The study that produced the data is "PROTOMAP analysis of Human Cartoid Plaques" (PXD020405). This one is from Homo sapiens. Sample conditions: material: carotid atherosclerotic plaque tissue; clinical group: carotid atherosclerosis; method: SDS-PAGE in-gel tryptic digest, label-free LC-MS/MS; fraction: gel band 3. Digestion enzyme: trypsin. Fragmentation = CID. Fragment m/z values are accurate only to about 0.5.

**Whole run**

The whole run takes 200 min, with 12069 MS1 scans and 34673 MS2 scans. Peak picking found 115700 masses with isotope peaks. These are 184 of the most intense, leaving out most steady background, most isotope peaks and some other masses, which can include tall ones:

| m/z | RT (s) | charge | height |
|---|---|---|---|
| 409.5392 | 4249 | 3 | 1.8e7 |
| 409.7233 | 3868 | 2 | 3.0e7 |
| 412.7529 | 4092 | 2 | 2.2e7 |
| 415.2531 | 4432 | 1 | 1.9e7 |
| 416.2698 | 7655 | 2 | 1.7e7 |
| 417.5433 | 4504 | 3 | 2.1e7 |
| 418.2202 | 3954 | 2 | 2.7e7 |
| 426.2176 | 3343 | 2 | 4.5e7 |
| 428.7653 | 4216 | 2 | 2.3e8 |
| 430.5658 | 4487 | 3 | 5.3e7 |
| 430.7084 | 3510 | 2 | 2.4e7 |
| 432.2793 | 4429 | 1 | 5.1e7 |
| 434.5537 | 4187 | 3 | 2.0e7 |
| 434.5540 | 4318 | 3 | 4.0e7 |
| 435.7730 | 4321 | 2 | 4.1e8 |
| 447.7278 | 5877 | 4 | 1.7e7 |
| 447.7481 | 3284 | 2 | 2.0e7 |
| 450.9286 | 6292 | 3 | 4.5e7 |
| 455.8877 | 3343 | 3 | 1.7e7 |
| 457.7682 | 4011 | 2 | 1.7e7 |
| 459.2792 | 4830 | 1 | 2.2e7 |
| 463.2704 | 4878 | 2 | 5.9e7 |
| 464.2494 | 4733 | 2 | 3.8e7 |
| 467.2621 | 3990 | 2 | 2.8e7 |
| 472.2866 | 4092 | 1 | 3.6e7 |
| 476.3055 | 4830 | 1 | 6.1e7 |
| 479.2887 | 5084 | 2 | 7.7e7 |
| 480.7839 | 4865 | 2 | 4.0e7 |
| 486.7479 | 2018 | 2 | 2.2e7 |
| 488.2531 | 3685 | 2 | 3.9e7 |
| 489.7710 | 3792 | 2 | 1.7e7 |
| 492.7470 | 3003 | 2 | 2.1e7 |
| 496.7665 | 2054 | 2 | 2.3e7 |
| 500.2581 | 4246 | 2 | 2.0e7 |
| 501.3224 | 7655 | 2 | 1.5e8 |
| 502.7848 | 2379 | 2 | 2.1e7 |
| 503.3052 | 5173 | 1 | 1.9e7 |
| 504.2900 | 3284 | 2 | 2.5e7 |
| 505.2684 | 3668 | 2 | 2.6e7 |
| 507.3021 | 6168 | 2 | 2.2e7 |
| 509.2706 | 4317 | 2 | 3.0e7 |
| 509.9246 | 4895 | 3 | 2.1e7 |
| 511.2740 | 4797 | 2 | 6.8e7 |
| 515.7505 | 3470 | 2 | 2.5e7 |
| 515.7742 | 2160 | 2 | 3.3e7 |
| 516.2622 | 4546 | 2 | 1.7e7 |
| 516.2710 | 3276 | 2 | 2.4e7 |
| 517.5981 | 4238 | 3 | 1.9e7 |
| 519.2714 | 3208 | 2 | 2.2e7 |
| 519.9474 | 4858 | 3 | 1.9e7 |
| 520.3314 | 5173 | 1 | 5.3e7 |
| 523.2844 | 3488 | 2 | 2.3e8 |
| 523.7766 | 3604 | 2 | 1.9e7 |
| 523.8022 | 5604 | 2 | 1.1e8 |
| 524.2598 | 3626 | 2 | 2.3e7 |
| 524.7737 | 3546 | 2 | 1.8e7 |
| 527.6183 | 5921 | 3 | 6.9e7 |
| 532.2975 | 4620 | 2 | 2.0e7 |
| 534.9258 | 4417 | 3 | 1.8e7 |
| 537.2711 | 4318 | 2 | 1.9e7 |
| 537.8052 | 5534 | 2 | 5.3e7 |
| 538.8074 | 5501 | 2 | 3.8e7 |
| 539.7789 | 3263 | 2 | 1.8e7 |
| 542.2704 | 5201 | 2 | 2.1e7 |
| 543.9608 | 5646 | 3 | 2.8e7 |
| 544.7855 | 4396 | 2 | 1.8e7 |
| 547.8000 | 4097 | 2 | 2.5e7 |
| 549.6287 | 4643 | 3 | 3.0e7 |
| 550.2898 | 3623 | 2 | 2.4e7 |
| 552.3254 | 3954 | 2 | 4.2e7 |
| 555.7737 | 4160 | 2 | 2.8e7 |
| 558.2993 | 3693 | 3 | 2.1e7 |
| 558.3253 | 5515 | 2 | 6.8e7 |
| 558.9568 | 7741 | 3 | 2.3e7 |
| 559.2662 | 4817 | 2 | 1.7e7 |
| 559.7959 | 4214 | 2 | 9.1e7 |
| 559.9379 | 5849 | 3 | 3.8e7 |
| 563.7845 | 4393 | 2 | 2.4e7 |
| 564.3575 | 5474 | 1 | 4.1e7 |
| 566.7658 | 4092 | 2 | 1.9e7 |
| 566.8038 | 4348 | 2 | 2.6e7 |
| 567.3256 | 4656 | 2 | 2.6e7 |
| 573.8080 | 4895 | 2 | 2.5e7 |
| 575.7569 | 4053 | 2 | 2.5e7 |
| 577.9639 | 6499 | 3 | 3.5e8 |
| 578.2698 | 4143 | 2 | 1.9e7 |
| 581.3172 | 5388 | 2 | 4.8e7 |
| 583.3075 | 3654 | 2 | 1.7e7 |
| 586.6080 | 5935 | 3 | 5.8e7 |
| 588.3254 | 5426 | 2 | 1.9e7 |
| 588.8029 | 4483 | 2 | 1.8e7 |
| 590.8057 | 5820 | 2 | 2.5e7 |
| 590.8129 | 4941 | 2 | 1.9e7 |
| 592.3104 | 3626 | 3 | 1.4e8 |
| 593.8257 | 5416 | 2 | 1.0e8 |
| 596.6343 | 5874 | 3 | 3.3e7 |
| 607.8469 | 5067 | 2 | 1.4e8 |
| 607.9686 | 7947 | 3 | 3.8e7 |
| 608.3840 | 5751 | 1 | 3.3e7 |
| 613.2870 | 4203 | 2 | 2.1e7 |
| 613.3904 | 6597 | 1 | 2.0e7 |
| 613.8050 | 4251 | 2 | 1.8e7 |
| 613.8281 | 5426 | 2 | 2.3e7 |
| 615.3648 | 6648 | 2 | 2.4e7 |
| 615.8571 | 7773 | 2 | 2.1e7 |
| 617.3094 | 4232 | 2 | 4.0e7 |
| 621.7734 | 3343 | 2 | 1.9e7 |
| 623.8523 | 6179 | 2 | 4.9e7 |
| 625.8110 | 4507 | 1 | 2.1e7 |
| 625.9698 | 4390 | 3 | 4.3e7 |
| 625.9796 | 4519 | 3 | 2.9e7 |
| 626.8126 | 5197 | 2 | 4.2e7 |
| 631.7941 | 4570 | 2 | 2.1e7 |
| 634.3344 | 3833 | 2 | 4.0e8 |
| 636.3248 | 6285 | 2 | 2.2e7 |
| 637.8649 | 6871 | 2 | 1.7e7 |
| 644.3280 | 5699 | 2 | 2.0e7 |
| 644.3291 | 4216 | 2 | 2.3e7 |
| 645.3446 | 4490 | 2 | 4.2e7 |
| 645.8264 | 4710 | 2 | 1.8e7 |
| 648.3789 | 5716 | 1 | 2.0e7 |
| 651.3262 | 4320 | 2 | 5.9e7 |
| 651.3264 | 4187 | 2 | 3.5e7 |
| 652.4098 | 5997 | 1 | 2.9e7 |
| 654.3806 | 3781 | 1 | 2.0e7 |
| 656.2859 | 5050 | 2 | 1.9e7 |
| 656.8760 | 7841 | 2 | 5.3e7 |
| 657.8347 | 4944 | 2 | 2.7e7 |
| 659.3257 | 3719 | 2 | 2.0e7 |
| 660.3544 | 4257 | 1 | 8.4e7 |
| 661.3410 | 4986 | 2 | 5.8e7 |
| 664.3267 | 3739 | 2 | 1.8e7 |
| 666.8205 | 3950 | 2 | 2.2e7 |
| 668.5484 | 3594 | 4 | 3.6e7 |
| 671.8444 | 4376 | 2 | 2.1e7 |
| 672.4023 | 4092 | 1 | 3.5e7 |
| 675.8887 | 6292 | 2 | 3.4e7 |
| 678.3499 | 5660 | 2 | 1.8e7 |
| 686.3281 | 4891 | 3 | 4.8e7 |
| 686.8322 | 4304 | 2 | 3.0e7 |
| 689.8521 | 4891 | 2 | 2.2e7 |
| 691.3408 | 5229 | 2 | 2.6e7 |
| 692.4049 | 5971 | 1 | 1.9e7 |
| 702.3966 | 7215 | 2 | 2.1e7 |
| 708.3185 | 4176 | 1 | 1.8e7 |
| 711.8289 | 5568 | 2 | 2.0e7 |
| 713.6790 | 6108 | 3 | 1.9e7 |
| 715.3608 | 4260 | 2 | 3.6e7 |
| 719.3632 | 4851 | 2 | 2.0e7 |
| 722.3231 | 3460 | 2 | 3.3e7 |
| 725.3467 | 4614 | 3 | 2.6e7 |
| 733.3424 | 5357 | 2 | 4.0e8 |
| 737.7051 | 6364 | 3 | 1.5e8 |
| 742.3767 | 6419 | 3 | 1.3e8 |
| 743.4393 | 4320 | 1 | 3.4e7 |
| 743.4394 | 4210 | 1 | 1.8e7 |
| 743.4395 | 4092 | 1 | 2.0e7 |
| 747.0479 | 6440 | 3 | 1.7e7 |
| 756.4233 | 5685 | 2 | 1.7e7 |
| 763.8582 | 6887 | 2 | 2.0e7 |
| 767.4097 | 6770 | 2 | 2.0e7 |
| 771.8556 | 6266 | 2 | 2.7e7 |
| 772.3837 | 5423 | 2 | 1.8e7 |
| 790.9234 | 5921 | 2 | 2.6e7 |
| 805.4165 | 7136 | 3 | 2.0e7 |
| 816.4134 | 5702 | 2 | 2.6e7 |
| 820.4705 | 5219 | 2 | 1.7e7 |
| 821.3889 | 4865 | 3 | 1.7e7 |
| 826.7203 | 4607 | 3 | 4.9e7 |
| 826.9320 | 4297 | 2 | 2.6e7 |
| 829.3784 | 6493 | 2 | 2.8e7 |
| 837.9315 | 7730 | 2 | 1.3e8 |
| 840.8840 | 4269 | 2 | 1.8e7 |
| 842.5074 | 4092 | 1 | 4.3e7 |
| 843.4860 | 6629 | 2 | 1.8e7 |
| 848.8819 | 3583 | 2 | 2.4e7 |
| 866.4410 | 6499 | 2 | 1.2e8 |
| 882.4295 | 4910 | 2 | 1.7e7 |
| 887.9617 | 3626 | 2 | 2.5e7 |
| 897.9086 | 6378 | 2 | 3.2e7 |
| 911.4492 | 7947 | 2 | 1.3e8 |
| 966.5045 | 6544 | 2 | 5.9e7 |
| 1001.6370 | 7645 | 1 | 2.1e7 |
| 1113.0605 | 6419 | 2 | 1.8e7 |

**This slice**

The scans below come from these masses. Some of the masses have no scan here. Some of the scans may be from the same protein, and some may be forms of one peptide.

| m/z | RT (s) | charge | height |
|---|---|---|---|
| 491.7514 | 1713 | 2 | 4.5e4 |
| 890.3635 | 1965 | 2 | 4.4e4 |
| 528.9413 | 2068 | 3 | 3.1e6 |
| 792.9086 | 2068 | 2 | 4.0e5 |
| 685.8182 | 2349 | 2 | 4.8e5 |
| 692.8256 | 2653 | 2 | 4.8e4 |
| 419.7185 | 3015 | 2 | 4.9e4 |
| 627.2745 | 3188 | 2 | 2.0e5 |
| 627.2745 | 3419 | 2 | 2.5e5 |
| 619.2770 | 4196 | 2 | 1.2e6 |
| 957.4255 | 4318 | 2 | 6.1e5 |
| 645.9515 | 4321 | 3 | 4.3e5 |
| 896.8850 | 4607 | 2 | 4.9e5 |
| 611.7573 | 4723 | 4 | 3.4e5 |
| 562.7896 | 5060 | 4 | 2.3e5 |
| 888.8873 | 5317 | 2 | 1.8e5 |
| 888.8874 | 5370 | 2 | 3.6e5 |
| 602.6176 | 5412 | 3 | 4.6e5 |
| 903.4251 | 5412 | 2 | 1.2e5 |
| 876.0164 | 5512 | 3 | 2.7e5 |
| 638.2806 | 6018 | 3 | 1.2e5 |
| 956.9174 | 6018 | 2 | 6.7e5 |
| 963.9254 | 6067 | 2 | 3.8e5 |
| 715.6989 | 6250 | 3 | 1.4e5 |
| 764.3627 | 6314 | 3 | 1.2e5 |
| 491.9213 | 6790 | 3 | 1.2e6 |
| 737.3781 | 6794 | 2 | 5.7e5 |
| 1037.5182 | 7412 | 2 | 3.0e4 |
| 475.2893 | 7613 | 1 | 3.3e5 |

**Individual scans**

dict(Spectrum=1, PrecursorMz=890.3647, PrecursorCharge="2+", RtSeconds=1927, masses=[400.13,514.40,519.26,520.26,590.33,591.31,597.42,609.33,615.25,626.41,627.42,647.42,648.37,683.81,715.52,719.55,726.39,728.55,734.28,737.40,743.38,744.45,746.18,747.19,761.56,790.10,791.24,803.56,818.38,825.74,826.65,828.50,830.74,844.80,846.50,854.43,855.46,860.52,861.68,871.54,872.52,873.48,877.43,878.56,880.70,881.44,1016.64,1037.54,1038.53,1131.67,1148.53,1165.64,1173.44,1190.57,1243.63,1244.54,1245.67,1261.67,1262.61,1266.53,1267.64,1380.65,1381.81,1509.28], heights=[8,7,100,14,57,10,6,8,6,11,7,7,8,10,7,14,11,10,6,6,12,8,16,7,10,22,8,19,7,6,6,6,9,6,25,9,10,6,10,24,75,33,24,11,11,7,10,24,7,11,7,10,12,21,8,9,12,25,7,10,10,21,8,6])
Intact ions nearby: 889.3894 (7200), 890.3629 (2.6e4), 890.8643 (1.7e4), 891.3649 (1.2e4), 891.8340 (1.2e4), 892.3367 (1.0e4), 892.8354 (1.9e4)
Possible peptides:
#1 C(+71.04)PQNTQC(+57.02)SAEAPSC(+57.02)R, 90%
Source protein: Stabilin-1 (STAB1, Q9NY15)
Fragment matches:
| m/z | ion |
|---|---|
| 519.26 | y4 |
| 590.33 | y5 |
| 877.43 | y8 |
| 1037.54 | y9 |
| 1165.64 | y10 |
| 1266.53 | y11 |
| 1380.65 | y12 |
| 803.56 | y14^2 |
| 400.13 | b3 |
| 514.40 | b4 |
| 615.25 | b5 |
| 743.38 | b6 |
| 1190.57 | b10 |
| 1261.67 | b11 |
| 860.52 | y8-17 |
| 1148.53 | y10-17 |
| 597.42 | b5-18 |
| 726.39 | b6-17 |
| 1173.44 | b10-17 |
| 1243.63 | b11-18 |
| 1244.54 | b11-17 |
| 715.52 | a6 |
| 881.44 | p-18^2 |
| 520.26 | y4 isotope |
| 591.31 | y5 isotope |
| 878.56 | y8 isotope |
| 1038.53 | y9 isotope |
| 1262.61 | b11 isotope |
| 1267.64 | y11 isotope |
| 1381.81 | y12 isotope |

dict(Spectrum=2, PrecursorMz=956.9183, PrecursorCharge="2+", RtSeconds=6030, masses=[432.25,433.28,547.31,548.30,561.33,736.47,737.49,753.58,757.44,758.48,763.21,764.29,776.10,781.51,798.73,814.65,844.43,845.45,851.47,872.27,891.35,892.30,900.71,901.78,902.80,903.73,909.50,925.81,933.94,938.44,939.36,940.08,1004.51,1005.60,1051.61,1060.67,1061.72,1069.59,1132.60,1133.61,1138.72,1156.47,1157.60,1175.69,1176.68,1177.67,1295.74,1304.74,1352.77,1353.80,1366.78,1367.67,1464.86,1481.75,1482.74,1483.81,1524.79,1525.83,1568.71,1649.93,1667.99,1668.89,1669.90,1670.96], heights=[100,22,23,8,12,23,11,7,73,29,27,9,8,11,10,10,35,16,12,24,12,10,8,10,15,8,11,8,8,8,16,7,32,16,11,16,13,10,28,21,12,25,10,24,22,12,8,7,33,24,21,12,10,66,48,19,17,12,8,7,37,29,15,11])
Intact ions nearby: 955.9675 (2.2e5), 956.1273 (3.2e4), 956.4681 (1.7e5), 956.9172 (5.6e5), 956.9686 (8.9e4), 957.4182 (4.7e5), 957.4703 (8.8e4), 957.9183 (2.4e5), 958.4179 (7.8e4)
Possible peptides:
#1 LGFAGDGYQC(+57.02)SPIDPC(+57.02)R, 99%
Source protein: Stabilin-1 (STAB1, Q9NY15)
Fragment matches:
| m/z | ion |
|---|---|
| 432.25 | y3 |
| 547.31 | y4 |
| 757.44 | y6 |
| 844.43 | y7 |
| 1004.51 | y8 |
| 1132.60 | y9 |
| 1295.74 | y10 |
| 1352.77 | y11 |
| 1524.79 | y13 |
| 900.71 | y16^2 |
| 561.33 | b6 |
| 781.51 | b8 |
| 909.50 | b9 |
| 1069.59 | b10 |
| 1156.47 | b11 |
| 1366.78 | b13 |
| 1481.75 | b14 |
| 753.58 | a8 |
| 433.28 | y3 isotope |
| 548.30 | y4 isotope |
| 758.48 | y6 isotope |
| 845.45 | y7 isotope |
| 1005.60 | y8 isotope |
| 1133.61 | y9 isotope |
| 1157.60 | b11 isotope |
| 1353.80 | y11 isotope |
| 1367.67 | b13 isotope |
| 1482.74 | b14 isotope |
| 1525.83 | y13 isotope |

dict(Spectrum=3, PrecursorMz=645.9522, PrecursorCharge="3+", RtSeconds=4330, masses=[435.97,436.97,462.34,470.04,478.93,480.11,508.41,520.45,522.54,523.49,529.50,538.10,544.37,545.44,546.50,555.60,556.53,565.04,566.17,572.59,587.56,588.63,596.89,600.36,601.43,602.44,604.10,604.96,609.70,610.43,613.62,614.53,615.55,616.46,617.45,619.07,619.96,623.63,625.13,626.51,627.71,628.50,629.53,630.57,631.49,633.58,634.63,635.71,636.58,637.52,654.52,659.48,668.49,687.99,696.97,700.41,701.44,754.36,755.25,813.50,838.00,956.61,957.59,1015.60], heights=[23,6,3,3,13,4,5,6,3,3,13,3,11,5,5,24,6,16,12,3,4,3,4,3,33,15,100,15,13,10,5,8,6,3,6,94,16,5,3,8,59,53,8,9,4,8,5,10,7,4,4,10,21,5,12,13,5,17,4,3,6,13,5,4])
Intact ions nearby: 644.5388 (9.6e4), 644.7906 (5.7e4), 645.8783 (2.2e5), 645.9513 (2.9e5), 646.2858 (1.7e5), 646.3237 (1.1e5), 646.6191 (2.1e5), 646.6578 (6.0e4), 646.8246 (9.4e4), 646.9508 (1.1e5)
Possible peptides: unidentified

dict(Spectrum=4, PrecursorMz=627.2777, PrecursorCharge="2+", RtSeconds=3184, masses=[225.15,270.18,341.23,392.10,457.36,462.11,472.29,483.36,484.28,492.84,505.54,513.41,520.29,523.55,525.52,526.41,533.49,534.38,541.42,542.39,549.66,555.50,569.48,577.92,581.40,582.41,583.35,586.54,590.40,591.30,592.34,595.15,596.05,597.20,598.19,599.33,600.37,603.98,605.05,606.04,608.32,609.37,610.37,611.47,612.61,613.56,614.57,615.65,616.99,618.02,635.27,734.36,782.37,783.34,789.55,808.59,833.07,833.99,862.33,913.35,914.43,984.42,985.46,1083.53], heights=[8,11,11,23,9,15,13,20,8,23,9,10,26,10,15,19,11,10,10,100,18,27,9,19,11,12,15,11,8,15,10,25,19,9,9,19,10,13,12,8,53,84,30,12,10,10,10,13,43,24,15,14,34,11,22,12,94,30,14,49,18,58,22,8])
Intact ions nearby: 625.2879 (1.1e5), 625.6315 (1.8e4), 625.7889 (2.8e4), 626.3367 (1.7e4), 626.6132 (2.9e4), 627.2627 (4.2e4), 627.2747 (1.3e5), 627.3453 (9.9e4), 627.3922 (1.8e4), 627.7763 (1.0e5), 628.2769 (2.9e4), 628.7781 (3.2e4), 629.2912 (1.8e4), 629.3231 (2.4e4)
Possible peptides:
#1 VAVAMM(+15.99)DQGC(+57.02)R, 90%
Source protein: Stabilin-1 (STAB1, Q9NY15)
Fragment matches:
| m/z | ion |
|---|---|
| 520.29 | y4 |
| 635.27 | y5 |
| 782.37 | y6 |
| 913.35 | y7 |
| 457.36 | y7^2 |
| 984.42 | y8 |
| 492.84 | y8^2 |
| 1083.53 | y9 |
| 542.39 | y9^2 |
| 577.92 | y10^2 |
| 270.18 | b3 |
| 341.23 | b4 |
| 472.29 | b5 |
| 734.36 | b7 |
| 862.33 | b8 |
| 392.10 | y3 or y6^2 |
| 783.34 | y6 isotope |
| 914.43 | y7 isotope |
| 985.46 | y8 isotope |

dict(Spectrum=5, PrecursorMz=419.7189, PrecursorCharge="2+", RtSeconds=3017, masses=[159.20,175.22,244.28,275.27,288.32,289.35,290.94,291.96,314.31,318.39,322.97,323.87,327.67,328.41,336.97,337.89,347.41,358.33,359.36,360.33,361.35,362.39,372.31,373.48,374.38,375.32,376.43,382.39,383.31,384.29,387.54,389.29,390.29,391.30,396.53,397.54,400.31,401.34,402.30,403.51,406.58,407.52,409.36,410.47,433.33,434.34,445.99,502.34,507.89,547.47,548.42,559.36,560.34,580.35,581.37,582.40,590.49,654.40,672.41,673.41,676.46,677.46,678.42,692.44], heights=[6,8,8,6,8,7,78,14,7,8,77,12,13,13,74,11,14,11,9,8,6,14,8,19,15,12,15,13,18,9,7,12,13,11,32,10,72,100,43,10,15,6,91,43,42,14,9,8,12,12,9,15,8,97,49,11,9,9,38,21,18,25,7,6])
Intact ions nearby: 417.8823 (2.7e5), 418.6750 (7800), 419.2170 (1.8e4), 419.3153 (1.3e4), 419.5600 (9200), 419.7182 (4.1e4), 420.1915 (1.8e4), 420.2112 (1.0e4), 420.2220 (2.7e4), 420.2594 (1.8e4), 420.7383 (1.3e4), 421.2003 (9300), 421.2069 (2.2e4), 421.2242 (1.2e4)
Possible peptides:
#1 SLSNSTAR as its M+3 isotope, 70%
Source protein: Serpin H1 (SERPINH1, P50454), if the peptide is right
Fragment matches:
| m/z | ion |
|---|---|
| 175.22 | y1 |
| 318.39 | y6^2 |
| 288.32 | b3 |
| 409.36 | p-18^2 |

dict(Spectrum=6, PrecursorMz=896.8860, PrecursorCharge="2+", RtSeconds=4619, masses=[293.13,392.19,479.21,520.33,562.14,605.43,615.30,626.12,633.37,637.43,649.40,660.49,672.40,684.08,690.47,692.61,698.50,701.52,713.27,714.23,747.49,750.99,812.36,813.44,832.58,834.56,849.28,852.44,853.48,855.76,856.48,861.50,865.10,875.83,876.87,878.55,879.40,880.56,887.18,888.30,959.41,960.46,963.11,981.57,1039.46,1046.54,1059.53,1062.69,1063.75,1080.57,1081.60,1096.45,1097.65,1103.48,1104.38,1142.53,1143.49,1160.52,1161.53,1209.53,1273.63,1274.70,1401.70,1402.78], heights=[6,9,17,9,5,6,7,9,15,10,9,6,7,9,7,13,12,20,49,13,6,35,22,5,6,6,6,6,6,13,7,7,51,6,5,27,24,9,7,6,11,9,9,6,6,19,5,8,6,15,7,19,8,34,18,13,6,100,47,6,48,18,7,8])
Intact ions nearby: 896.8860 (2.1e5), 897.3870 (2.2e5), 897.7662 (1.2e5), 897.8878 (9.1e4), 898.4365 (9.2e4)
Possible peptides:
#1 YEVQLGGSM(+15.99)VSM(+15.99)SGC(+57.02)R, 99%
Source protein: Stabilin-1 (STAB1, Q9NY15)
Fragment matches:
| m/z | ion |
|---|---|
| 479.21 | y4 |
| 713.27 | y6 |
| 812.36 | y7 |
| 959.41 | y8 |
| 1046.54 | y9 |
| 1103.48 | y10 |
| 1160.52 | y11 |
| 1273.63 | y12 |
| 637.43 | y12^2 |
| 701.52 | y13^2 |
| 750.99 | y14^2 |
| 293.13 | b2 |
| 520.33 | b4 |
| 633.37 | b5 |
| 690.47 | b6 |
| 747.49 | b7 |
| 834.56 | b8 |
| 981.57 | b9 |
| 1080.57 | b10 |
| 1142.53 | y11-18 |
| 615.30 | b5-18 |
| 672.40 | b6-18 |
| 605.43 | a5 |
| 392.19 | y3 or b3 |
| 714.23 | y6 isotope |
| 813.44 | y7 isotope |
| 960.46 | y8 isotope |
| 1081.60 | b10 isotope |
| 1104.38 | y10 isotope |
| 1161.53 | y11 isotope |
| 1274.70 | y12 isotope |

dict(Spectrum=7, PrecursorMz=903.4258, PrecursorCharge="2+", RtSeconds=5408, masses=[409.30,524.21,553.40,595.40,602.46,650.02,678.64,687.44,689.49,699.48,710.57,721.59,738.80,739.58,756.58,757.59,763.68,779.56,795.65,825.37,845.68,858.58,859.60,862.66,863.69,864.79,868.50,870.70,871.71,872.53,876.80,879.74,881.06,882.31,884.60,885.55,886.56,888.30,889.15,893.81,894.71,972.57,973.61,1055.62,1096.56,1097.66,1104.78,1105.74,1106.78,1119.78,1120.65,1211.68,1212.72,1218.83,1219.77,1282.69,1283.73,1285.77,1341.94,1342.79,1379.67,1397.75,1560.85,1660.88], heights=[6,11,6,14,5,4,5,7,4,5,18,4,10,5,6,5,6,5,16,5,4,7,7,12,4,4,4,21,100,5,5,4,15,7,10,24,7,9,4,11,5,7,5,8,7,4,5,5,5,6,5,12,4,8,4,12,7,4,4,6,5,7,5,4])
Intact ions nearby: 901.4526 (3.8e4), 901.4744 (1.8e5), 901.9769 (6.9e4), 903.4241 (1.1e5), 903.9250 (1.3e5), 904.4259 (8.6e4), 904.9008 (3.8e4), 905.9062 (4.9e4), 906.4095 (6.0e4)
Possible peptides:
#1 SELGHYM(+15.99)YVDSVYVK, 99%
Source protein: MAM domain-containing protein 2 (MAMDC2, Q7Z304)
Fragment matches:
| m/z | ion |
|---|---|
| 409.30 | y3 |
| 595.40 | y5 |
| 972.57 | y8 |
| 1119.78 | y9 |
| 1282.69 | y10 |
| 738.80 | y12^2 |
| 795.65 | y13^2 |
| 524.21 | b5 |
| 687.44 | b6 |
| 1096.56 | b9 |
| 1211.68 | b10 |
| 1397.75 | b12 |
| 1560.85 | b13 |
| 1379.67 | b12-18 |
| 710.57 | y6 or y11^2 |
| 973.61 | y8 isotope |
| 1097.66 | b9 isotope |
| 1120.65 | y9 isotope |
| 1212.72 | b10 isotope |
| 1283.73 | y10 isotope |

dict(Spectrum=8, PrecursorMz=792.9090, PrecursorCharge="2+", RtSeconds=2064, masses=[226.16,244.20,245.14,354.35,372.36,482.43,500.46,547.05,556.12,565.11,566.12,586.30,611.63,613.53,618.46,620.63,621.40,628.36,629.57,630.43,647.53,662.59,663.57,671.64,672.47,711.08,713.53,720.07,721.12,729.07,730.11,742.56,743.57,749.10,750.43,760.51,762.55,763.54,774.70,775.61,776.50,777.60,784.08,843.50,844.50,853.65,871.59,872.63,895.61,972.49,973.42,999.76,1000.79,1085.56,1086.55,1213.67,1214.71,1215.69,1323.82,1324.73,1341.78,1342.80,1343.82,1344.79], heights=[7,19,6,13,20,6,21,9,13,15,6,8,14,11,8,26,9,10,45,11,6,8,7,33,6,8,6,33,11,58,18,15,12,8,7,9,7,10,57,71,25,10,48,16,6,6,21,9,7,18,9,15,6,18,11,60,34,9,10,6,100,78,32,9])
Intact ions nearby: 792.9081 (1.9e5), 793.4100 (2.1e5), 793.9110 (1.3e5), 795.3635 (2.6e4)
Possible peptides:
#1 (-17.03)-QTDEEKEELKKPK, 99%
Source protein: Adipocyte enhancer-binding protein 1 (AEBP1, Q8IUX7)
Fragment matches:
| m/z | ion |
|---|---|
| 244.20 | y2 |
| 372.36 | y3 |
| 500.46 | y4 |
| 613.53 | y5 |
| 742.56 | y6 |
| 871.59 | y7 |
| 999.76 | y8 |
| 565.11 | y9^2 |
| 629.57 | y10^2 |
| 586.30 | b5 |
| 843.50 | b7 |
| 972.49 | b8 |
| 1085.56 | b9 |
| 1213.67 | b10 |
| 1341.78 | b11 |
| 671.64 | b11^2 |
| 720.07 | b12^2 |
| 226.16 | y2-18 |
| 354.35 | y3-18 |
| 482.43 | y4-18 |
| 853.65 | y7-18 |
| 556.12 | y9-18^2 |
| 620.63 | y10-18^2 |
| 1323.82 | b11-18 |
| 784.08 | p-18^2 |
| 844.50 | b7 isotope |
| 872.63 | y7 isotope |
| 973.42 | b8 isotope |
| 1000.79 | y8 isotope |
| 1086.55 | b9 isotope |
| 1214.71 | b10 isotope |
| 1342.80 | b11 isotope |

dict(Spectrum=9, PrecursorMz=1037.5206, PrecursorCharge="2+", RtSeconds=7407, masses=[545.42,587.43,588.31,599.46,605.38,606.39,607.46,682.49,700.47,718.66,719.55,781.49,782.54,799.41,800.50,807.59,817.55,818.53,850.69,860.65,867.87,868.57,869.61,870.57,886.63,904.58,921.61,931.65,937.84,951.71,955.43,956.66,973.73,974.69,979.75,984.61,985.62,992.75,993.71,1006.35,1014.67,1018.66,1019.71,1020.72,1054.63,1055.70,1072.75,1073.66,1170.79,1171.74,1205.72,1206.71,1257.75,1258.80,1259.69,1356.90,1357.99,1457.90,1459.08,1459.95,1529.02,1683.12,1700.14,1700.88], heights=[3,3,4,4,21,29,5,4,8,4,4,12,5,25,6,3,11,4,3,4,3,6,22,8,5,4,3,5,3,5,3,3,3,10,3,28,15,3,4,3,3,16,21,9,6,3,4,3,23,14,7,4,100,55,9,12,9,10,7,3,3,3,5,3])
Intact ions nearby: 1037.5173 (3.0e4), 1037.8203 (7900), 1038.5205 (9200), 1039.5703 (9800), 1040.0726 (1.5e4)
Possible peptides:
#1 VTEDTATVSWDPVQAVIDK, 99%
Source protein: Tenascin-N (TNN, Q9UQP3)
Fragment matches:
| m/z | ion |
|---|---|
| 545.42 | y5 |
| 869.61 | y8 |
| 984.61 | y9 |
| 1170.79 | y10 |
| 1257.75 | y11 |
| 1356.90 | y12 |
| 1457.90 | y13 |
| 1529.02 | y14 |
| 817.55 | b8 |
| 904.58 | b9 |
| 1205.72 | b11 |
| 599.46 | b6-18 |
| 700.47 | b7-18 |
| 799.41 | b8-18 |
| 886.63 | b9-18 |
| 1072.75 | b10-18 |
| 818.53 | b8 isotope |
| 870.57 | y8 isotope |
| 985.62 | y9 isotope |
| 1073.66 | b10-18 isotope |
| 1171.74 | y10 isotope |
| 1206.71 | b11 isotope |
| 1258.80 | y11 isotope |
| 1357.99 | y12 isotope |
| 1459.08 | y13 isotope |

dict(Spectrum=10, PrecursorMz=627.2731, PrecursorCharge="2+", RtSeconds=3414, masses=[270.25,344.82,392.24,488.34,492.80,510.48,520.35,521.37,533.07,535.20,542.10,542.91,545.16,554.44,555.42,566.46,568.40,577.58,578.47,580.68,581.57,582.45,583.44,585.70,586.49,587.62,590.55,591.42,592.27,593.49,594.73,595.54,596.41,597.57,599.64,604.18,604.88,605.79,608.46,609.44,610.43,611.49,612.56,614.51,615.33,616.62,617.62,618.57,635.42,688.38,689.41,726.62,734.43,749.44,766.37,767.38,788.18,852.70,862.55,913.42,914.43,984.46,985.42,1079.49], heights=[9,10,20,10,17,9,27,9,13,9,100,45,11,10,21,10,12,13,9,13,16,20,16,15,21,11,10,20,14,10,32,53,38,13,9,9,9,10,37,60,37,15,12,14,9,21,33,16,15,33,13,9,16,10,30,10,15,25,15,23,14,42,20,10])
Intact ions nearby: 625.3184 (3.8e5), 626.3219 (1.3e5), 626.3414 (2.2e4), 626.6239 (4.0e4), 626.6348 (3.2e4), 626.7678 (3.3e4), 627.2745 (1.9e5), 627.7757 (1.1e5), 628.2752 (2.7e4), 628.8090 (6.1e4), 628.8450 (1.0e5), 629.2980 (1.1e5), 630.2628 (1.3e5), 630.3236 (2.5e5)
The same precursor as scan 4, but 4 min later. A modification may sit on another residue here, which would move the fragments between the two sites. Recurring here: that scan's b7, b8, y4, y5, y7, y8, y8^2 and y9^2.
Possible peptides:
#1 VAVAM(+15.99)MDQGC(+57.02)R, 99%
Source protein: Stabilin-1 (STAB1, Q9NY15)
Fragment matches:
| m/z | ion |
|---|---|
| 392.24 | y3 |
| 520.35 | y4 |
| 635.42 | y5 |
| 766.37 | y6 |
| 913.42 | y7 |
| 984.46 | y8 |
| 492.80 | y8^2 |
| 542.10 | y9^2 |
| 270.25 | b3 |
| 488.34 | b5 |
| 734.43 | b7 |
| 862.55 | b8 |
| 1079.49 | b10 |
| 591.42 | a6 |
| 521.37 | y4 isotope |
| 767.38 | y6 isotope |
| 914.43 | y7 isotope |
| 985.42 | y8 isotope |

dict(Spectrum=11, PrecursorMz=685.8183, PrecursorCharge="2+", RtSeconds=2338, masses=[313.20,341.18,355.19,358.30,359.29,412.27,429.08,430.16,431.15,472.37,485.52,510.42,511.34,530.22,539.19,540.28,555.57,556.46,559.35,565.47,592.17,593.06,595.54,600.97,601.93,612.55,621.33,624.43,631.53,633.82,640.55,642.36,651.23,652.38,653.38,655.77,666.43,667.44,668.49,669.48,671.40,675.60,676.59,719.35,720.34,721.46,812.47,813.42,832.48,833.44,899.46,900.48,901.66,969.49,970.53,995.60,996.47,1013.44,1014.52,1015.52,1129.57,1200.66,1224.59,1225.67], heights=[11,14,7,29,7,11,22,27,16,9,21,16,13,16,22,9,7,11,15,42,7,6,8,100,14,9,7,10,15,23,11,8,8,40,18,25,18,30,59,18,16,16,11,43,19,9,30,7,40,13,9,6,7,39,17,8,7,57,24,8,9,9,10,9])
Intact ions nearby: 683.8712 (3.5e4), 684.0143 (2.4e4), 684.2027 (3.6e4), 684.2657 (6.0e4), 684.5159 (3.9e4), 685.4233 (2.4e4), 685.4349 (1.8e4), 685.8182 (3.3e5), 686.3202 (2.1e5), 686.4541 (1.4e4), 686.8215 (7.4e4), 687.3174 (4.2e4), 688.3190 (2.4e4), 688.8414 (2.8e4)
Possible peptides:
#1 GIAC(+57.02)HIC(+57.02)SNPNK, 99%
Source protein: Stabilin-1 (STAB1, Q9NY15)
Fragment matches:
| m/z | ion |
|---|---|
| 358.30 | y3 |
| 472.37 | y4 |
| 559.35 | y5 |
| 719.35 | y6 |
| 832.48 | y7 |
| 969.49 | y8 |
| 485.52 | y8^2 |
| 1129.57 | y9 |
| 565.47 | y9^2 |
| 1200.66 | y10 |
| 600.97 | y10^2 |
| 539.19 | b5 |
| 652.38 | b6 |
| 812.47 | b7 |
| 899.46 | b8 |
| 1013.44 | b9 |
| 1224.59 | b11 |
| 341.18 | y3-17 |
| 995.60 | b9-18 |
| 359.29 | y3 isotope |
| 540.28 | b5 isotope |
| 653.38 | b6 isotope |
| 720.34 | y6 isotope |
| 813.42 | b7 isotope |
| 833.44 | y7 isotope |
| 900.48 | b8 isotope |
| 970.53 | y8 isotope |
| 1014.52 | b9 isotope |
| 1225.67 | b11 isotope |

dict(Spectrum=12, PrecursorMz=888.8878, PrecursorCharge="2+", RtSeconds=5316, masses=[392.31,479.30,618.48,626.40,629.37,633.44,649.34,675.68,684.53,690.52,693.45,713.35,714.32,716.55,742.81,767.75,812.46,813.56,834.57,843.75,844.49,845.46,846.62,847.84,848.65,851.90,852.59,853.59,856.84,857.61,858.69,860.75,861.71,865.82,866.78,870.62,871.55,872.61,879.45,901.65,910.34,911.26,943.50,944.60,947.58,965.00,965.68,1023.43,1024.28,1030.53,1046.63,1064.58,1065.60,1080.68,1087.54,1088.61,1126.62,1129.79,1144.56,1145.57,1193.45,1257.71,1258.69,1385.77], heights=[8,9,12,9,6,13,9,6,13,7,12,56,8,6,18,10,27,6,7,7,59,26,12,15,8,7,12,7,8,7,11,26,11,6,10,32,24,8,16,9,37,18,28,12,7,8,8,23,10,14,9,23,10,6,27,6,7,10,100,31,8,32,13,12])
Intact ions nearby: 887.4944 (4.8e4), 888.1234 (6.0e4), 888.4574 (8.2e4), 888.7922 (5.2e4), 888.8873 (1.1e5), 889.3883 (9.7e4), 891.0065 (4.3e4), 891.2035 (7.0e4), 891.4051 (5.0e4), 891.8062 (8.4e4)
Relative to scan 6, the neutral mass is about 16.00 Da lighter. Recurring here: that scan's b5, b6, b8, y4, y6 and y7. Moved by the same mass: that scan's b9 to 965.68, b10 to 1064.58, y8 to 943.50, y9 to 1030.53, y10 to 1087.54.
Possible peptides:
#1 YEVQLGGSMVSM(+15.99)SGC(+57.02)R, 99%
Source protein: Stabilin-1 (STAB1, Q9NY15)
Fragment matches:
| m/z | ion |
|---|---|
| 479.30 | y4 |
| 626.40 | y5 |
| 713.35 | y6 |
| 812.46 | y7 |
| 943.50 | y8 |
| 1030.53 | y9 |
| 1087.54 | y10 |
| 1144.56 | y11 |
| 1257.71 | y12 |
| 629.37 | y12^2 |
| 693.45 | y13^2 |
| 633.44 | b5 |
| 690.52 | b6 |
| 834.57 | b8 |
| 965.68 | b9 |
| 1064.58 | b10 |
| 1126.62 | y11-18 |
| 947.58 | b9-18 |
| 1046.63 | b10-18 |
| 1385.77 | y13 or b13 |
| 714.32 | y6 isotope |
| 813.56 | y7 isotope |
| 944.60 | y8 isotope |
| 1065.60 | b10 isotope |
| 1088.61 | y10 isotope |
| 1145.57 | y11 isotope |
| 1258.69 | y12 isotope |

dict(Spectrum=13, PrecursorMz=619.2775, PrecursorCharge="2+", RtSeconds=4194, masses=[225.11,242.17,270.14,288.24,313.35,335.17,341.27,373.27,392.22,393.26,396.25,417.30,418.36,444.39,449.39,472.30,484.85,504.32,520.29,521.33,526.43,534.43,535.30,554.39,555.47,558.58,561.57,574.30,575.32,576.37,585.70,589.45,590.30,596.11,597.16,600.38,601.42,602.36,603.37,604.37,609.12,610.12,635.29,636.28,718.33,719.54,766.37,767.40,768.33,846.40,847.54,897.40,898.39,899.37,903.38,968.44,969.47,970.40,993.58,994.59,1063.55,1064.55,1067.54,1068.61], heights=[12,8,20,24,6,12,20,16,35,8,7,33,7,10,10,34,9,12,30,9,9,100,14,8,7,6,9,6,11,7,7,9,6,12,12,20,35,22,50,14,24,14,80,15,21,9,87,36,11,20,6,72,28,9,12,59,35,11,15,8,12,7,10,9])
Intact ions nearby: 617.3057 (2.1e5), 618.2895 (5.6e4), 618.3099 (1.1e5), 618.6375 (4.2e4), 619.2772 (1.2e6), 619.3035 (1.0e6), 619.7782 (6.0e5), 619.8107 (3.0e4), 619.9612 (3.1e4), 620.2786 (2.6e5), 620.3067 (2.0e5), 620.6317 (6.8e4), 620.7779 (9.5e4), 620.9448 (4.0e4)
Against scan 10, the neutral mass is about 15.99 Da lighter. Shared peaks include scan 10's b3, y3, y4, y5 and y6. Moved by the same mass: that scan's b5 to 472.30, b7 to 718.33, b8 to 846.40, b10 to 1063.55, y7 to 897.40.
Possible peptides:
#1 VAVAMMDQGC(+57.02)R, 99%
Source protein: Stabilin-1 (STAB1, Q9NY15)
Fragment matches:
| m/z | ion |
|---|---|
| 335.17 | y2 |
| 392.22 | y3 |
| 520.29 | y4 |
| 635.29 | y5 |
| 766.37 | y6 |
| 897.40 | y7 |
| 449.39 | y7^2 |
| 968.44 | y8 |
| 484.85 | y8^2 |
| 1067.54 | y9 |
| 534.43 | y9^2 |
| 270.14 | b3 |
| 341.27 | b4 |
| 472.30 | b5 |
| 603.37 | b6 |
| 718.33 | b7 |
| 846.40 | b8 |
| 903.38 | b9 |
| 1063.55 | b10 |
| 242.17 | a3 |
| 313.35 | a4 |
| 575.32 | a6 |
| 393.26 | y3 isotope |
| 521.33 | y4 isotope |
| 604.37 | b6 isotope |
| 636.28 | y5 isotope |
| 767.40 | y6 isotope |
| 847.54 | b8 isotope |
| 898.39 | y7 isotope |
| 969.47 | y8 isotope |
| 1064.55 | b10 isotope |

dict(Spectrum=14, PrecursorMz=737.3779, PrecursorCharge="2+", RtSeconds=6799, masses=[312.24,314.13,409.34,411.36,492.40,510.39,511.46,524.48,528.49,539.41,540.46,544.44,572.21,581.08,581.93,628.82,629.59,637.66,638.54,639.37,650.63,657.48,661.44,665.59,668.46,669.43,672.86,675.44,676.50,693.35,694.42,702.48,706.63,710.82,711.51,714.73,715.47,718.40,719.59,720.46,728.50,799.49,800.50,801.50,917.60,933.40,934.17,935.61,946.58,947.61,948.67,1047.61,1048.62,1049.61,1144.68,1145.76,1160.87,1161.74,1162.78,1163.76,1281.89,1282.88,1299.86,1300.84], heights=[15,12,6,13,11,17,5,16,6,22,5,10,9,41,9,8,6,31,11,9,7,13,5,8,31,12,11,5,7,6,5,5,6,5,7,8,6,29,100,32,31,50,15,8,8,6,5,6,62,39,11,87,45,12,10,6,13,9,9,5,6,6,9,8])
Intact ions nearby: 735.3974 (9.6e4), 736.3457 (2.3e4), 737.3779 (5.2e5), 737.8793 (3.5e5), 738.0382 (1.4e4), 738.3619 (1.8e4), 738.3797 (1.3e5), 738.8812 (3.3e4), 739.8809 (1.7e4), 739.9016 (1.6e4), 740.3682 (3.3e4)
Possible peptides:
#1 EALLTFMEQVHR, 99%
Source protein: Adipocyte enhancer-binding protein 1 (AEBP1, Q8IUX7)
Fragment matches:
| m/z | ion |
|---|---|
| 312.24 | y2 |
| 411.36 | y3 |
| 539.41 | y4 |
| 668.46 | y5 |
| 799.49 | y6 |
| 946.58 | y7 |
| 1047.61 | y8 |
| 524.48 | y8^2 |
| 1160.87 | y9 |
| 581.08 | y9^2 |
| 637.66 | y10^2 |
| 672.86 | y11^2 |
| 314.13 | b3 |
| 528.49 | b5 |
| 675.44 | b6 |
| 935.61 | b8 |
| 1162.78 | b10 |
| 1299.86 | b11 |
| 409.34 | b4-18 |
| 510.39 | b5-18 |
| 657.48 | b6-18 |
| 917.60 | b8-18 |
| 1144.68 | b10-18 |
| 728.50 | p-18^2 |
| 511.46 | b5-18 isotope |
| 540.46 | y4 isotope |
| 669.43 | y5 isotope |
| 800.50 | y6 isotope |
| 947.61 | y7 isotope |
| 1048.62 | y8 isotope |
| 1161.74 | y9 isotope |
| 1163.76 | b10 isotope |
| 1300.84 | b11 isotope |

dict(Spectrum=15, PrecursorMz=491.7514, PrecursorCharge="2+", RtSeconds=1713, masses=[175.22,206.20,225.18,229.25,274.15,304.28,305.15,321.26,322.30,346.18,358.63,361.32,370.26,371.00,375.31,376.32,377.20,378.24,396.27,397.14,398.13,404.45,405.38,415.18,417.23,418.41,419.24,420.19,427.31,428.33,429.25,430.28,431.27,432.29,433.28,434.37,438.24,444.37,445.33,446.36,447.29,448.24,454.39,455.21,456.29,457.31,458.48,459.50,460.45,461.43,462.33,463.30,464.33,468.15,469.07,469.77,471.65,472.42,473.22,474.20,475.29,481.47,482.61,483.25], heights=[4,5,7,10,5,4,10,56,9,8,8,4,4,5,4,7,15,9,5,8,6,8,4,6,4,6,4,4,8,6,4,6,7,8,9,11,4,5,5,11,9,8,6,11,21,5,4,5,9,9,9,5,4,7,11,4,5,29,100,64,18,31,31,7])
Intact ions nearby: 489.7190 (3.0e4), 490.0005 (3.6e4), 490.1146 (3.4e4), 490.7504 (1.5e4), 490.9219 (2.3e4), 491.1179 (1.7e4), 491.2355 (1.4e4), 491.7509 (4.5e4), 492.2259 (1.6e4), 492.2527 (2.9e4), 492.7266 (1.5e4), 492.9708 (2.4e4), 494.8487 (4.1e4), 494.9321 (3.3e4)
Possible peptides: no confident match

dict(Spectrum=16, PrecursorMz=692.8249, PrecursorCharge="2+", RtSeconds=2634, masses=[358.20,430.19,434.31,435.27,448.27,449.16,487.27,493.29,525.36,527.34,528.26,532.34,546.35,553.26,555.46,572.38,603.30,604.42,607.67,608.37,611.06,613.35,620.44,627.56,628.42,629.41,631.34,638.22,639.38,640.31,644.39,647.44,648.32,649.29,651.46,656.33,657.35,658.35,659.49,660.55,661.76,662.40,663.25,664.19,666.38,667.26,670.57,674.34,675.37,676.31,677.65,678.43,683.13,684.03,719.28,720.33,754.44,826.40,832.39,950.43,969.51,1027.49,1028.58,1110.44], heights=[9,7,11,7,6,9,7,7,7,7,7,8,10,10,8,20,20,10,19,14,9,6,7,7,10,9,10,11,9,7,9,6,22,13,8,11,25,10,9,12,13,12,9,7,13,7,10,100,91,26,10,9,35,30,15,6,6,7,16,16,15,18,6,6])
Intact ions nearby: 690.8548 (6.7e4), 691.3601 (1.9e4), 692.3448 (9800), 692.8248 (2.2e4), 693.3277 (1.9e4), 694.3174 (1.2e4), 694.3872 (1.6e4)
Against scan 11, this peptide measures about 14.01 Da heavier. Recurring here: that scan's y3, y6, y7 and y8. Shifted by that mass, divided by the ion's charge: scan 11's b5 to 553.26, b6 to 666.38, b7 to 826.40, b9 to 1027.49, y9^2 to 572.38.
Possible peptides:
#1 GIAC(+71.04)HIC(+57.02)SNPNK, 90%
Source protein: Stabilin-1 (STAB1, Q9NY15)
Fragment matches:
| m/z | ion |
|---|---|
| 358.20 | y3 |
| 719.28 | y6 |
| 832.39 | y7 |
| 969.51 | y8 |
| 572.38 | y9^2 |
| 553.26 | b5 |
| 666.38 | b6 |
| 826.40 | b7 |
| 1027.49 | b9 |
| 648.32 | b6-18 |
| 525.36 | a5 |
| 667.26 | b6 isotope |
| 720.33 | y6 isotope |
| 1028.58 | b9 isotope |

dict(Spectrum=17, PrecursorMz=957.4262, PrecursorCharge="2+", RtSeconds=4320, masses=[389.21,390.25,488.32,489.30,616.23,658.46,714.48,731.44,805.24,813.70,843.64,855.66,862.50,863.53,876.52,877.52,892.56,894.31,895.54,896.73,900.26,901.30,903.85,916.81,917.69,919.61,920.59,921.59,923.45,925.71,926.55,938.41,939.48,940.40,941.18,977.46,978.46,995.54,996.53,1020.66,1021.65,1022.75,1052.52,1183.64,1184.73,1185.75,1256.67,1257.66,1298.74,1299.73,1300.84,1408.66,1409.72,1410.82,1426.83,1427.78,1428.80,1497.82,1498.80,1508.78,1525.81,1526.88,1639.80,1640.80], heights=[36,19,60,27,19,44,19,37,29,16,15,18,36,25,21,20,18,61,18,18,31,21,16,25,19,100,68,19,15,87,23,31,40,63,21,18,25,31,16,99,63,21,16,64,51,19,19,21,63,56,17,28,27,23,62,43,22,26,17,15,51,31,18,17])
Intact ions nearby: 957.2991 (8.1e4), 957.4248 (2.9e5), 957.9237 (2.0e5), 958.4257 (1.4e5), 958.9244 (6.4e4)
Possible peptides:
#1 GGC(+71.04)QAQDYTGGM(+15.99)GIVNGAK, 85%
Source protein: Adipocyte enhancer-binding protein 1 (AEBP1, Q8IUX7)
Fragment matches:
| m/z | ion |
|---|---|
| 389.21 | y4 |
| 658.46 | y7 |
| 862.50 | y9 |
| 919.61 | y10 |
| 1020.66 | y11 |
| 1183.64 | y12 |
| 1298.74 | y13 |
| 1426.83 | y14 |
| 1497.82 | y15 |
| 813.70 | y16^2 |
| 616.23 | b6 |
| 731.44 | b7 |
| 894.31 | b8 |
| 995.54 | b9 |
| 1052.52 | b10 |
| 1256.67 | b12 |
| 1525.81 | b15 |
| 1639.80 | b16 |
| 876.52 | b8-18 |
| 977.46 | b9-18 |
| 978.46 | b9-17 |
| 1408.66 | b14-18 |
| 1508.78 | b15-17 |
| 488.32 | b5 or y5 |
| 863.53 | y9 isotope |
| 920.59 | y10 isotope |
| 996.53 | b9 isotope |
| 1021.65 | y11 isotope |
| 1184.73 | y12 isotope |
| 1299.73 | y13 isotope |
| 1427.78 | y14 isotope |
| 1498.80 | y15 isotope |
| 1526.88 | b15 isotope |
| 1640.80 | b16 isotope |

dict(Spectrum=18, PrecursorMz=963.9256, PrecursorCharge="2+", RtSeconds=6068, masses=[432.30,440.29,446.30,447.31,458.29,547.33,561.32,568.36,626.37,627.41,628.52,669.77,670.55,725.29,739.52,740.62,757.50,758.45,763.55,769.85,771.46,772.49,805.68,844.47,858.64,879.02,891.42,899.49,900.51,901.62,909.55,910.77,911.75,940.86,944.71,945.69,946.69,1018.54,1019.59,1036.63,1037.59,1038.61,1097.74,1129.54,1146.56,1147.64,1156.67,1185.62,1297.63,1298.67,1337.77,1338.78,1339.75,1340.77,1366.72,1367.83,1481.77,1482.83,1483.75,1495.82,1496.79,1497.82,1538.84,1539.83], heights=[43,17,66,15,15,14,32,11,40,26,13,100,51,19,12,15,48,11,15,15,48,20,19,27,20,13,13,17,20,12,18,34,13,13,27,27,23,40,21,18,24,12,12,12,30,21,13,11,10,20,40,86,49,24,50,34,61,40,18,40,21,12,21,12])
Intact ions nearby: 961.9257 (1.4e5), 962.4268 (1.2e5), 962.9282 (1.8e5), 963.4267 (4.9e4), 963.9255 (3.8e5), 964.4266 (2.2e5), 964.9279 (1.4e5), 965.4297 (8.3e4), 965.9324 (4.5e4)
Relative to scan 2, this peptide measures about 14.01 Da heavier. The peaks in common include that scan's b6, b9, y3, y4, y6 and y7. Moved by the same mass: scan 2's b14 to 1495.82, y8 to 1018.54, y9 to 1146.56, y11 to 1366.72, y13 to 1538.84.
Possible peptides:
#1 LGFAGDGYQC(+71.04)SPIDPC(+57.02)R, 90%
Source protein: Stabilin-1 (STAB1, Q9NY15)
Fragment matches:
| m/z | ion |
|---|---|
| 432.30 | y3 |
| 547.33 | y4 |
| 757.50 | y6 |
| 844.47 | y7 |
| 1018.54 | y8 |
| 1146.56 | y9 |
| 1366.72 | y11 |
| 1481.77 | y12 |
| 1538.84 | y13 |
| 769.85 | y13^2 |
| 805.68 | y14^2 |
| 879.02 | y15^2 |
| 446.30 | b5 |
| 561.32 | b6 |
| 909.55 | b9 |
| 1495.82 | b14 |
| 1129.54 | y9-17 |
| 891.42 | b9-18 |
| 447.31 | b5 isotope |
| 758.45 | y6 isotope |
| 1019.59 | y8 isotope |
| 1147.64 | y9 isotope |
| 1367.83 | y11 isotope |
| 1482.83 | y12 isotope |
| 1496.79 | b14 isotope |
| 1539.83 | y13 isotope |

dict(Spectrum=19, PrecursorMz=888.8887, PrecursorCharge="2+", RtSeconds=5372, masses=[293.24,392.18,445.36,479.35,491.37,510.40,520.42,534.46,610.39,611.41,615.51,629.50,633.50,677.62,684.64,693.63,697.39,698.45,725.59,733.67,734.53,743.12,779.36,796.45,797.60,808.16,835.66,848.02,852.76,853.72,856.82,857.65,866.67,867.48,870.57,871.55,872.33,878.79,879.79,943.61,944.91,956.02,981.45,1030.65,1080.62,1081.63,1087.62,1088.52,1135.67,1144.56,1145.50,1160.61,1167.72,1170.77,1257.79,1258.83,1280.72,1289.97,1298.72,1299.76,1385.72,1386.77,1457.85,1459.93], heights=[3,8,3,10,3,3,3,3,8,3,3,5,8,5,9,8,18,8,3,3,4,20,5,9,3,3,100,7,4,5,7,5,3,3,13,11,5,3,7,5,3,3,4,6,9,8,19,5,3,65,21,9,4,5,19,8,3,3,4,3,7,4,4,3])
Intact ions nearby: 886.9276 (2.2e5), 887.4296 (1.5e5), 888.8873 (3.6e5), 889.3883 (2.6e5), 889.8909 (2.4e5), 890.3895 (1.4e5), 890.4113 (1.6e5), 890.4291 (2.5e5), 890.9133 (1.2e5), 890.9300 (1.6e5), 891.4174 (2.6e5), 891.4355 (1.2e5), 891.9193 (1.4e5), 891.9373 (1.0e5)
The same precursor as scan 12. A modification may sit on another residue here, which would move the fragments between the two sites. Recurring here: that scan's b5, y4, y8, y9, y10, y11, y12 and y12^2.
Possible peptides:
#1 YEVQLGGSM(+15.99)VSMSGC(+57.02)R, 99%
Source protein: Stabilin-1 (STAB1, Q9NY15)
Fragment matches:
| m/z | ion |
|---|---|
| 392.18 | y3 |
| 479.35 | y4 |
| 610.39 | y5 |
| 697.39 | y6 |
| 796.45 | y7 |
| 943.61 | y8 |
| 1030.65 | y9 |
| 1087.62 | y10 |
| 1144.56 | y11 |
| 1257.79 | y12 |
| 629.50 | y12^2 |
| 743.12 | y14^2 |
| 293.24 | b2 |
| 520.42 | b4 |
| 633.50 | b5 |
| 981.45 | b9 |
| 1080.62 | b10 |
| 1167.72 | b11 |
| 1298.72 | b12 |
| 779.36 | y7-17 |
| 684.64 | y13-18^2 |
| 615.51 | b5-18 |
| 1280.72 | b12-18 |
| 611.41 | y5 isotope |
| 698.45 | y6 isotope |
| 797.60 | y7 isotope |
| 1088.52 | y10 isotope |
| 1145.50 | y11 isotope |
| 1258.83 | y12 isotope |
| 1299.76 | b12 isotope |

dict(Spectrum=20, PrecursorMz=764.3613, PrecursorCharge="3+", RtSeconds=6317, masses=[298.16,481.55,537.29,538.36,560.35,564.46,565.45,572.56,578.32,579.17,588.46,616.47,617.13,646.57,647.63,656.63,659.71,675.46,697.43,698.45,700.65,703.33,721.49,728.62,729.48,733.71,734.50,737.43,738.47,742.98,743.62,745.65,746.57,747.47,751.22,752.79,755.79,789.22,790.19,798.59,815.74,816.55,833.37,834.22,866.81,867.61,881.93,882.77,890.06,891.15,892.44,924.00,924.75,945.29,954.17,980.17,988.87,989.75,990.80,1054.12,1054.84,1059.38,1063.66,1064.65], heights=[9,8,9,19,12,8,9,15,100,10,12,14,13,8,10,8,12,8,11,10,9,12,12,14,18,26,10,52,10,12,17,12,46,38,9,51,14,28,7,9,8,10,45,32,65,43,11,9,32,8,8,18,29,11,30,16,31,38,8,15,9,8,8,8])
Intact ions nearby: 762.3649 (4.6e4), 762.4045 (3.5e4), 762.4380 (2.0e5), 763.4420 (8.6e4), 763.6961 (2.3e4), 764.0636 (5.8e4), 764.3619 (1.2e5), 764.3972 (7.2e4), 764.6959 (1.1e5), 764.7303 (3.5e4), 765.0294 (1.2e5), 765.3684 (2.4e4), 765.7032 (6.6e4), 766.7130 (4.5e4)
Possible peptides:
#1 EWEN(+0.98)NKEALLTFM(+15.99)EQVHR, 50%
#2 EWENN(+0.98)KEALLTFM(+15.99)EQVHR, 35%
#3 EWENNKEALLTFM(+15.99)EQ(+0.98)VHR, 5%
Same sequence; the site is what is uncertain.
Source protein: Adipocyte enhancer-binding protein 1 (AEBP1, Q8IUX7)
Fragment matches for the first candidate:
| m/z | ion |
|---|---|
| 481.55 | y7^2 |
| 1063.66 | y8 |
| 745.65 | y12^2 |
| 866.81 | y14^2 |
| 578.32 | y14^3 |
| 924.00 | y15^2 |
| 616.47 | y15^3 |
| 988.87 | y16^2 |
| 560.35 | b4 |
| 1059.38 | b17^2 |
| 298.16 | b2-18 |

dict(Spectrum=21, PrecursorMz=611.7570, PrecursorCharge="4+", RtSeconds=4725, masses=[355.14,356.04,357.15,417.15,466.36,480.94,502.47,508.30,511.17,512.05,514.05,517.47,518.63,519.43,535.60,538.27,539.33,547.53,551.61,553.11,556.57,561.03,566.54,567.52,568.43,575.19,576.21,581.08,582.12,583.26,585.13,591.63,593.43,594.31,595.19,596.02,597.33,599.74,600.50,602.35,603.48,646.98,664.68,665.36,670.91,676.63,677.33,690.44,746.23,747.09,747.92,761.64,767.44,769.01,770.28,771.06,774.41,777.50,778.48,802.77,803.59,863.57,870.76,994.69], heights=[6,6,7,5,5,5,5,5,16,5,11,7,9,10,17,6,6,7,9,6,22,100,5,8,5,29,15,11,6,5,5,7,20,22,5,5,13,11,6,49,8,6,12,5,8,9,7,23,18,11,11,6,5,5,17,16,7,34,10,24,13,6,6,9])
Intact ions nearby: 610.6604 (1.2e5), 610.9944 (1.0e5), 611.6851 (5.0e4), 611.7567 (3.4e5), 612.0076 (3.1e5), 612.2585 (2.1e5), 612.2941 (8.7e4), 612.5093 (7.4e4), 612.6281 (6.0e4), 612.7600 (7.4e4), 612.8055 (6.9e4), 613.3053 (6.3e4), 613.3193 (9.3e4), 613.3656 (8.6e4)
Possible peptides:
#1 FGPDC(+71.04)QSVC(+57.02)SC(+57.02)VHGVC(+57.02)NHGPR, 85%
Source protein: Stabilin-1 (STAB1, Q9NY15)
Fragment matches:
| m/z | ion |
|---|---|
| 466.36 | y4 |
| 646.98 | y11^2 |
| 690.44 | y12^2 |
| 770.28 | y13^2 |
| 514.05 | y13^3 |
| 863.57 | y15^2 |
| 417.15 | b4 |

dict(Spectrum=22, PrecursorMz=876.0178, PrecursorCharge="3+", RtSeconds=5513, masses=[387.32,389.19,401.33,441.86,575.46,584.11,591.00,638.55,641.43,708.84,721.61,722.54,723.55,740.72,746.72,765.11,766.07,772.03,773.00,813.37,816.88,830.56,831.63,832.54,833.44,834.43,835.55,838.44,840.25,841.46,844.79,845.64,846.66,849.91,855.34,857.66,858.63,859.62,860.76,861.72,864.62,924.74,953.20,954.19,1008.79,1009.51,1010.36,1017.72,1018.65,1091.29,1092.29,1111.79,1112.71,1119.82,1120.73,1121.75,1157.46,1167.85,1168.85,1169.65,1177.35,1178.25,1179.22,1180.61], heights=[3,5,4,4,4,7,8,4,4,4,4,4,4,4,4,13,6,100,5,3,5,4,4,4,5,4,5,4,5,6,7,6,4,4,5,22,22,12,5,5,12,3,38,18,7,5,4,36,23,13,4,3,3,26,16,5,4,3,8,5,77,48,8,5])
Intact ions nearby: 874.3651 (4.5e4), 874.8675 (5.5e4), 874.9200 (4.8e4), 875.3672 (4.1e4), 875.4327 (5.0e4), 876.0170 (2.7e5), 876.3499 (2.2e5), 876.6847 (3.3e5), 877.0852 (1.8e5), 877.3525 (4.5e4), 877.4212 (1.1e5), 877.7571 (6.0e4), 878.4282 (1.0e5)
Possible peptides:
#1 C(+57.02)LDGFEGDGFSC(+57.02)TPSNPC(+71.04)SHPDR, 70%
Source protein: Stabilin-1 (STAB1, Q9NY15), if the peptide is right
Fragment matches:
| m/z | ion |
|---|---|
| 387.32 | y3 |
| 1180.61 | y10 |
| 641.43 | y11^2 |
| 765.11 | y13^2 |
| 838.44 | y14^2 |
| 953.20 | y17^2 |
| 1017.72 | y18^2 |
| 1091.29 | y19^2 |
| 1119.82 | y20^2 |
| 1177.35 | y21^2 |
| 389.19 | b3 |
| 772.03 | b14^2 |

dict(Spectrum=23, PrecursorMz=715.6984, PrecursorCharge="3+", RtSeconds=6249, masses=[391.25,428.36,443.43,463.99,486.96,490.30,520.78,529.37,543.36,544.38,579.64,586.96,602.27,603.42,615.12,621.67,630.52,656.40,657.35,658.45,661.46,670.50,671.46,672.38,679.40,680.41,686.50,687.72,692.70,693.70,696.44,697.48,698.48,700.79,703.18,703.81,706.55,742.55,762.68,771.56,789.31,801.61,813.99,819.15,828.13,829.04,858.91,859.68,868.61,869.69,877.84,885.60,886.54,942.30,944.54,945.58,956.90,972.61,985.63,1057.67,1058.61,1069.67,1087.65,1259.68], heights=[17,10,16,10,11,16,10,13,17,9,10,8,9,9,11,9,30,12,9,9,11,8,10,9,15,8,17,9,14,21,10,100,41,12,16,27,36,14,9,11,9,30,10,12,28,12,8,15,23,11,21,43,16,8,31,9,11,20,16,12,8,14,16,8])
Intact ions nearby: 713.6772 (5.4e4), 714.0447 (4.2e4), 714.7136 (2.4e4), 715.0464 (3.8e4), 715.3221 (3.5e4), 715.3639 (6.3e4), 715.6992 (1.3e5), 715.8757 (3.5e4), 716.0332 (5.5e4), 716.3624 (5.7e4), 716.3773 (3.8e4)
Possible peptides:
#1 KADTNALTEIDSPANLVTDR as its M+1 isotope, 90%
Source protein: Tenascin-N (TNN, Q9UQP3)
Fragment matches:
| m/z | ion |
|---|---|
| 391.25 | y3 |
| 490.30 | y4 |
| 603.42 | y5 |
| 885.60 | y8 |
| 443.43 | y8^2 |
| 972.61 | y9 |
| 486.96 | y9^2 |
| 1087.65 | y10 |
| 944.54 | b9 |
| 1057.67 | b10 |
| 529.37 | b10^2 |
| 586.96 | b11^2 |
| 1259.68 | b12 |
| 630.52 | b12^2 |
| 828.13 | b16^2 |
| 985.63 | b19^2 |
| 696.44 | b7-18 |
| 697.48 | b7-17 |
| 819.15 | b16-18^2 |
| 686.50 | a7 |
| 868.61 | b17-18^2 or y8-17 |
| 698.48 | b7-17 isotope |
| 886.54 | y8 isotope |
| 945.58 | b9 isotope |
| 1058.61 | b10 isotope |

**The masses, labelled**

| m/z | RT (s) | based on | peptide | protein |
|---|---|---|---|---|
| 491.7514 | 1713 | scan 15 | unlabelled | - |
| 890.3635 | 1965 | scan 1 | C(+71.04)PQNTQC(+57.02)SAEAPSC(+57.02)R | STAB1 |
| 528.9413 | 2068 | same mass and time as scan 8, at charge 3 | (-17.03)-QTDEEKEELKKPK | AEBP1 |
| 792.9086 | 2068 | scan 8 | (-17.03)-QTDEEKEELKKPK | AEBP1 |
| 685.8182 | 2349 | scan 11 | GIAC(+57.02)HIC(+57.02)SNPNK | STAB1 |
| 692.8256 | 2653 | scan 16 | GIAC(+71.04)HIC(+57.02)SNPNK | STAB1 |
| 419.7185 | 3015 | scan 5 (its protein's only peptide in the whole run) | SLSNSTAR as its M+3 isotope (uncertain) | SERPINH1, if the peptide is right (rests on one peptide) |
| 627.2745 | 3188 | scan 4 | VAVAMM(+15.99)DQGC(+57.02)R | STAB1 |
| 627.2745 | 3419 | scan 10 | VAVAM(+15.99)MDQGC(+57.02)R | STAB1 |
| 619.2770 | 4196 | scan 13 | VAVAMMDQGC(+57.02)R | STAB1 |
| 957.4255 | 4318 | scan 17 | GGC(+71.04)QAQDYTGGM(+15.99)GIVNGAK | AEBP1 |
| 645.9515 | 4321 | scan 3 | unlabelled | - |
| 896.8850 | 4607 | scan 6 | YEVQLGGSM(+15.99)VSM(+15.99)SGC(+57.02)R | STAB1 |
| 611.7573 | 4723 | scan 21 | FGPDC(+71.04)QSVC(+57.02)SC(+57.02)VHGVC(+57.02)NHGPR | STAB1 |
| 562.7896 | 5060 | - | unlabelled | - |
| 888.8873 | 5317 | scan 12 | YEVQLGGSMVSM(+15.99)SGC(+57.02)R | STAB1 |
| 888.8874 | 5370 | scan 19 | YEVQLGGSM(+15.99)VSMSGC(+57.02)R | STAB1 |
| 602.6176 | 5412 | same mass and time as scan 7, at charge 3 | SELGHYM(+15.99)YVDSVYVK | MAMDC2 |
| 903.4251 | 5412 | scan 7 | SELGHYM(+15.99)YVDSVYVK | MAMDC2 |
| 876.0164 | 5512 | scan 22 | C(+57.02)LDGFEGDGFSC(+57.02)TPSNPC(+71.04)SHPDR (uncertain) | STAB1, if the peptide is right |
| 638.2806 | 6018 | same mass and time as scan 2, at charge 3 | LGFAGDGYQC(+57.02)SPIDPC(+57.02)R | STAB1 |
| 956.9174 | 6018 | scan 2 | LGFAGDGYQC(+57.02)SPIDPC(+57.02)R | STAB1 |
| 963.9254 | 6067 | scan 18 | LGFAGDGYQC(+71.04)SPIDPC(+57.02)R | STAB1 |
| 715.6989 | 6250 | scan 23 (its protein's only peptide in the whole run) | KADTNALTEIDSPANLVTDR as its M+1 isotope | TNN (rests on one peptide) |
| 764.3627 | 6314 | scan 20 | EWEN(+0.98)NKEALLTFM(+15.99)EQVHR (site uncertain) | AEBP1 |
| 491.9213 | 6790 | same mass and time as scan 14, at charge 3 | EALLTFMEQVHR | AEBP1 |
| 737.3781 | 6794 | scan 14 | EALLTFMEQVHR | AEBP1 |
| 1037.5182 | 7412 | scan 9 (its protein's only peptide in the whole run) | VTEDTATVSWDPVQAVIDK | TNN (rests on one peptide) |
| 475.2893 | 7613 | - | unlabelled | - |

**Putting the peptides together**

- Scans 1, 2, 4, 6, 10, 11, 12, 13, 16, 18, 19 and 21: 6 peptides of Stabilin-1 (STAB1, Q9NY15). These scans cover residues 73-88, 156-176, 204-218, 378-388, 764-775 and 936-952 of its 2570 residues. Scan 22 may belong here too.
- Scans 8, 14, 17 and 20: 4 peptides of Adipocyte enhancer-binding protein 1 (AEBP1, Q8IUX7). These scans cover residues 331-343, 832-850 and 889-906 of its 1158 residues.
- Scans 9 and 23: 2 peptides of Tenascin-N (TNN, Q9UQP3). These scans cover residues 454-472 and 522-541 of its 1299 residues.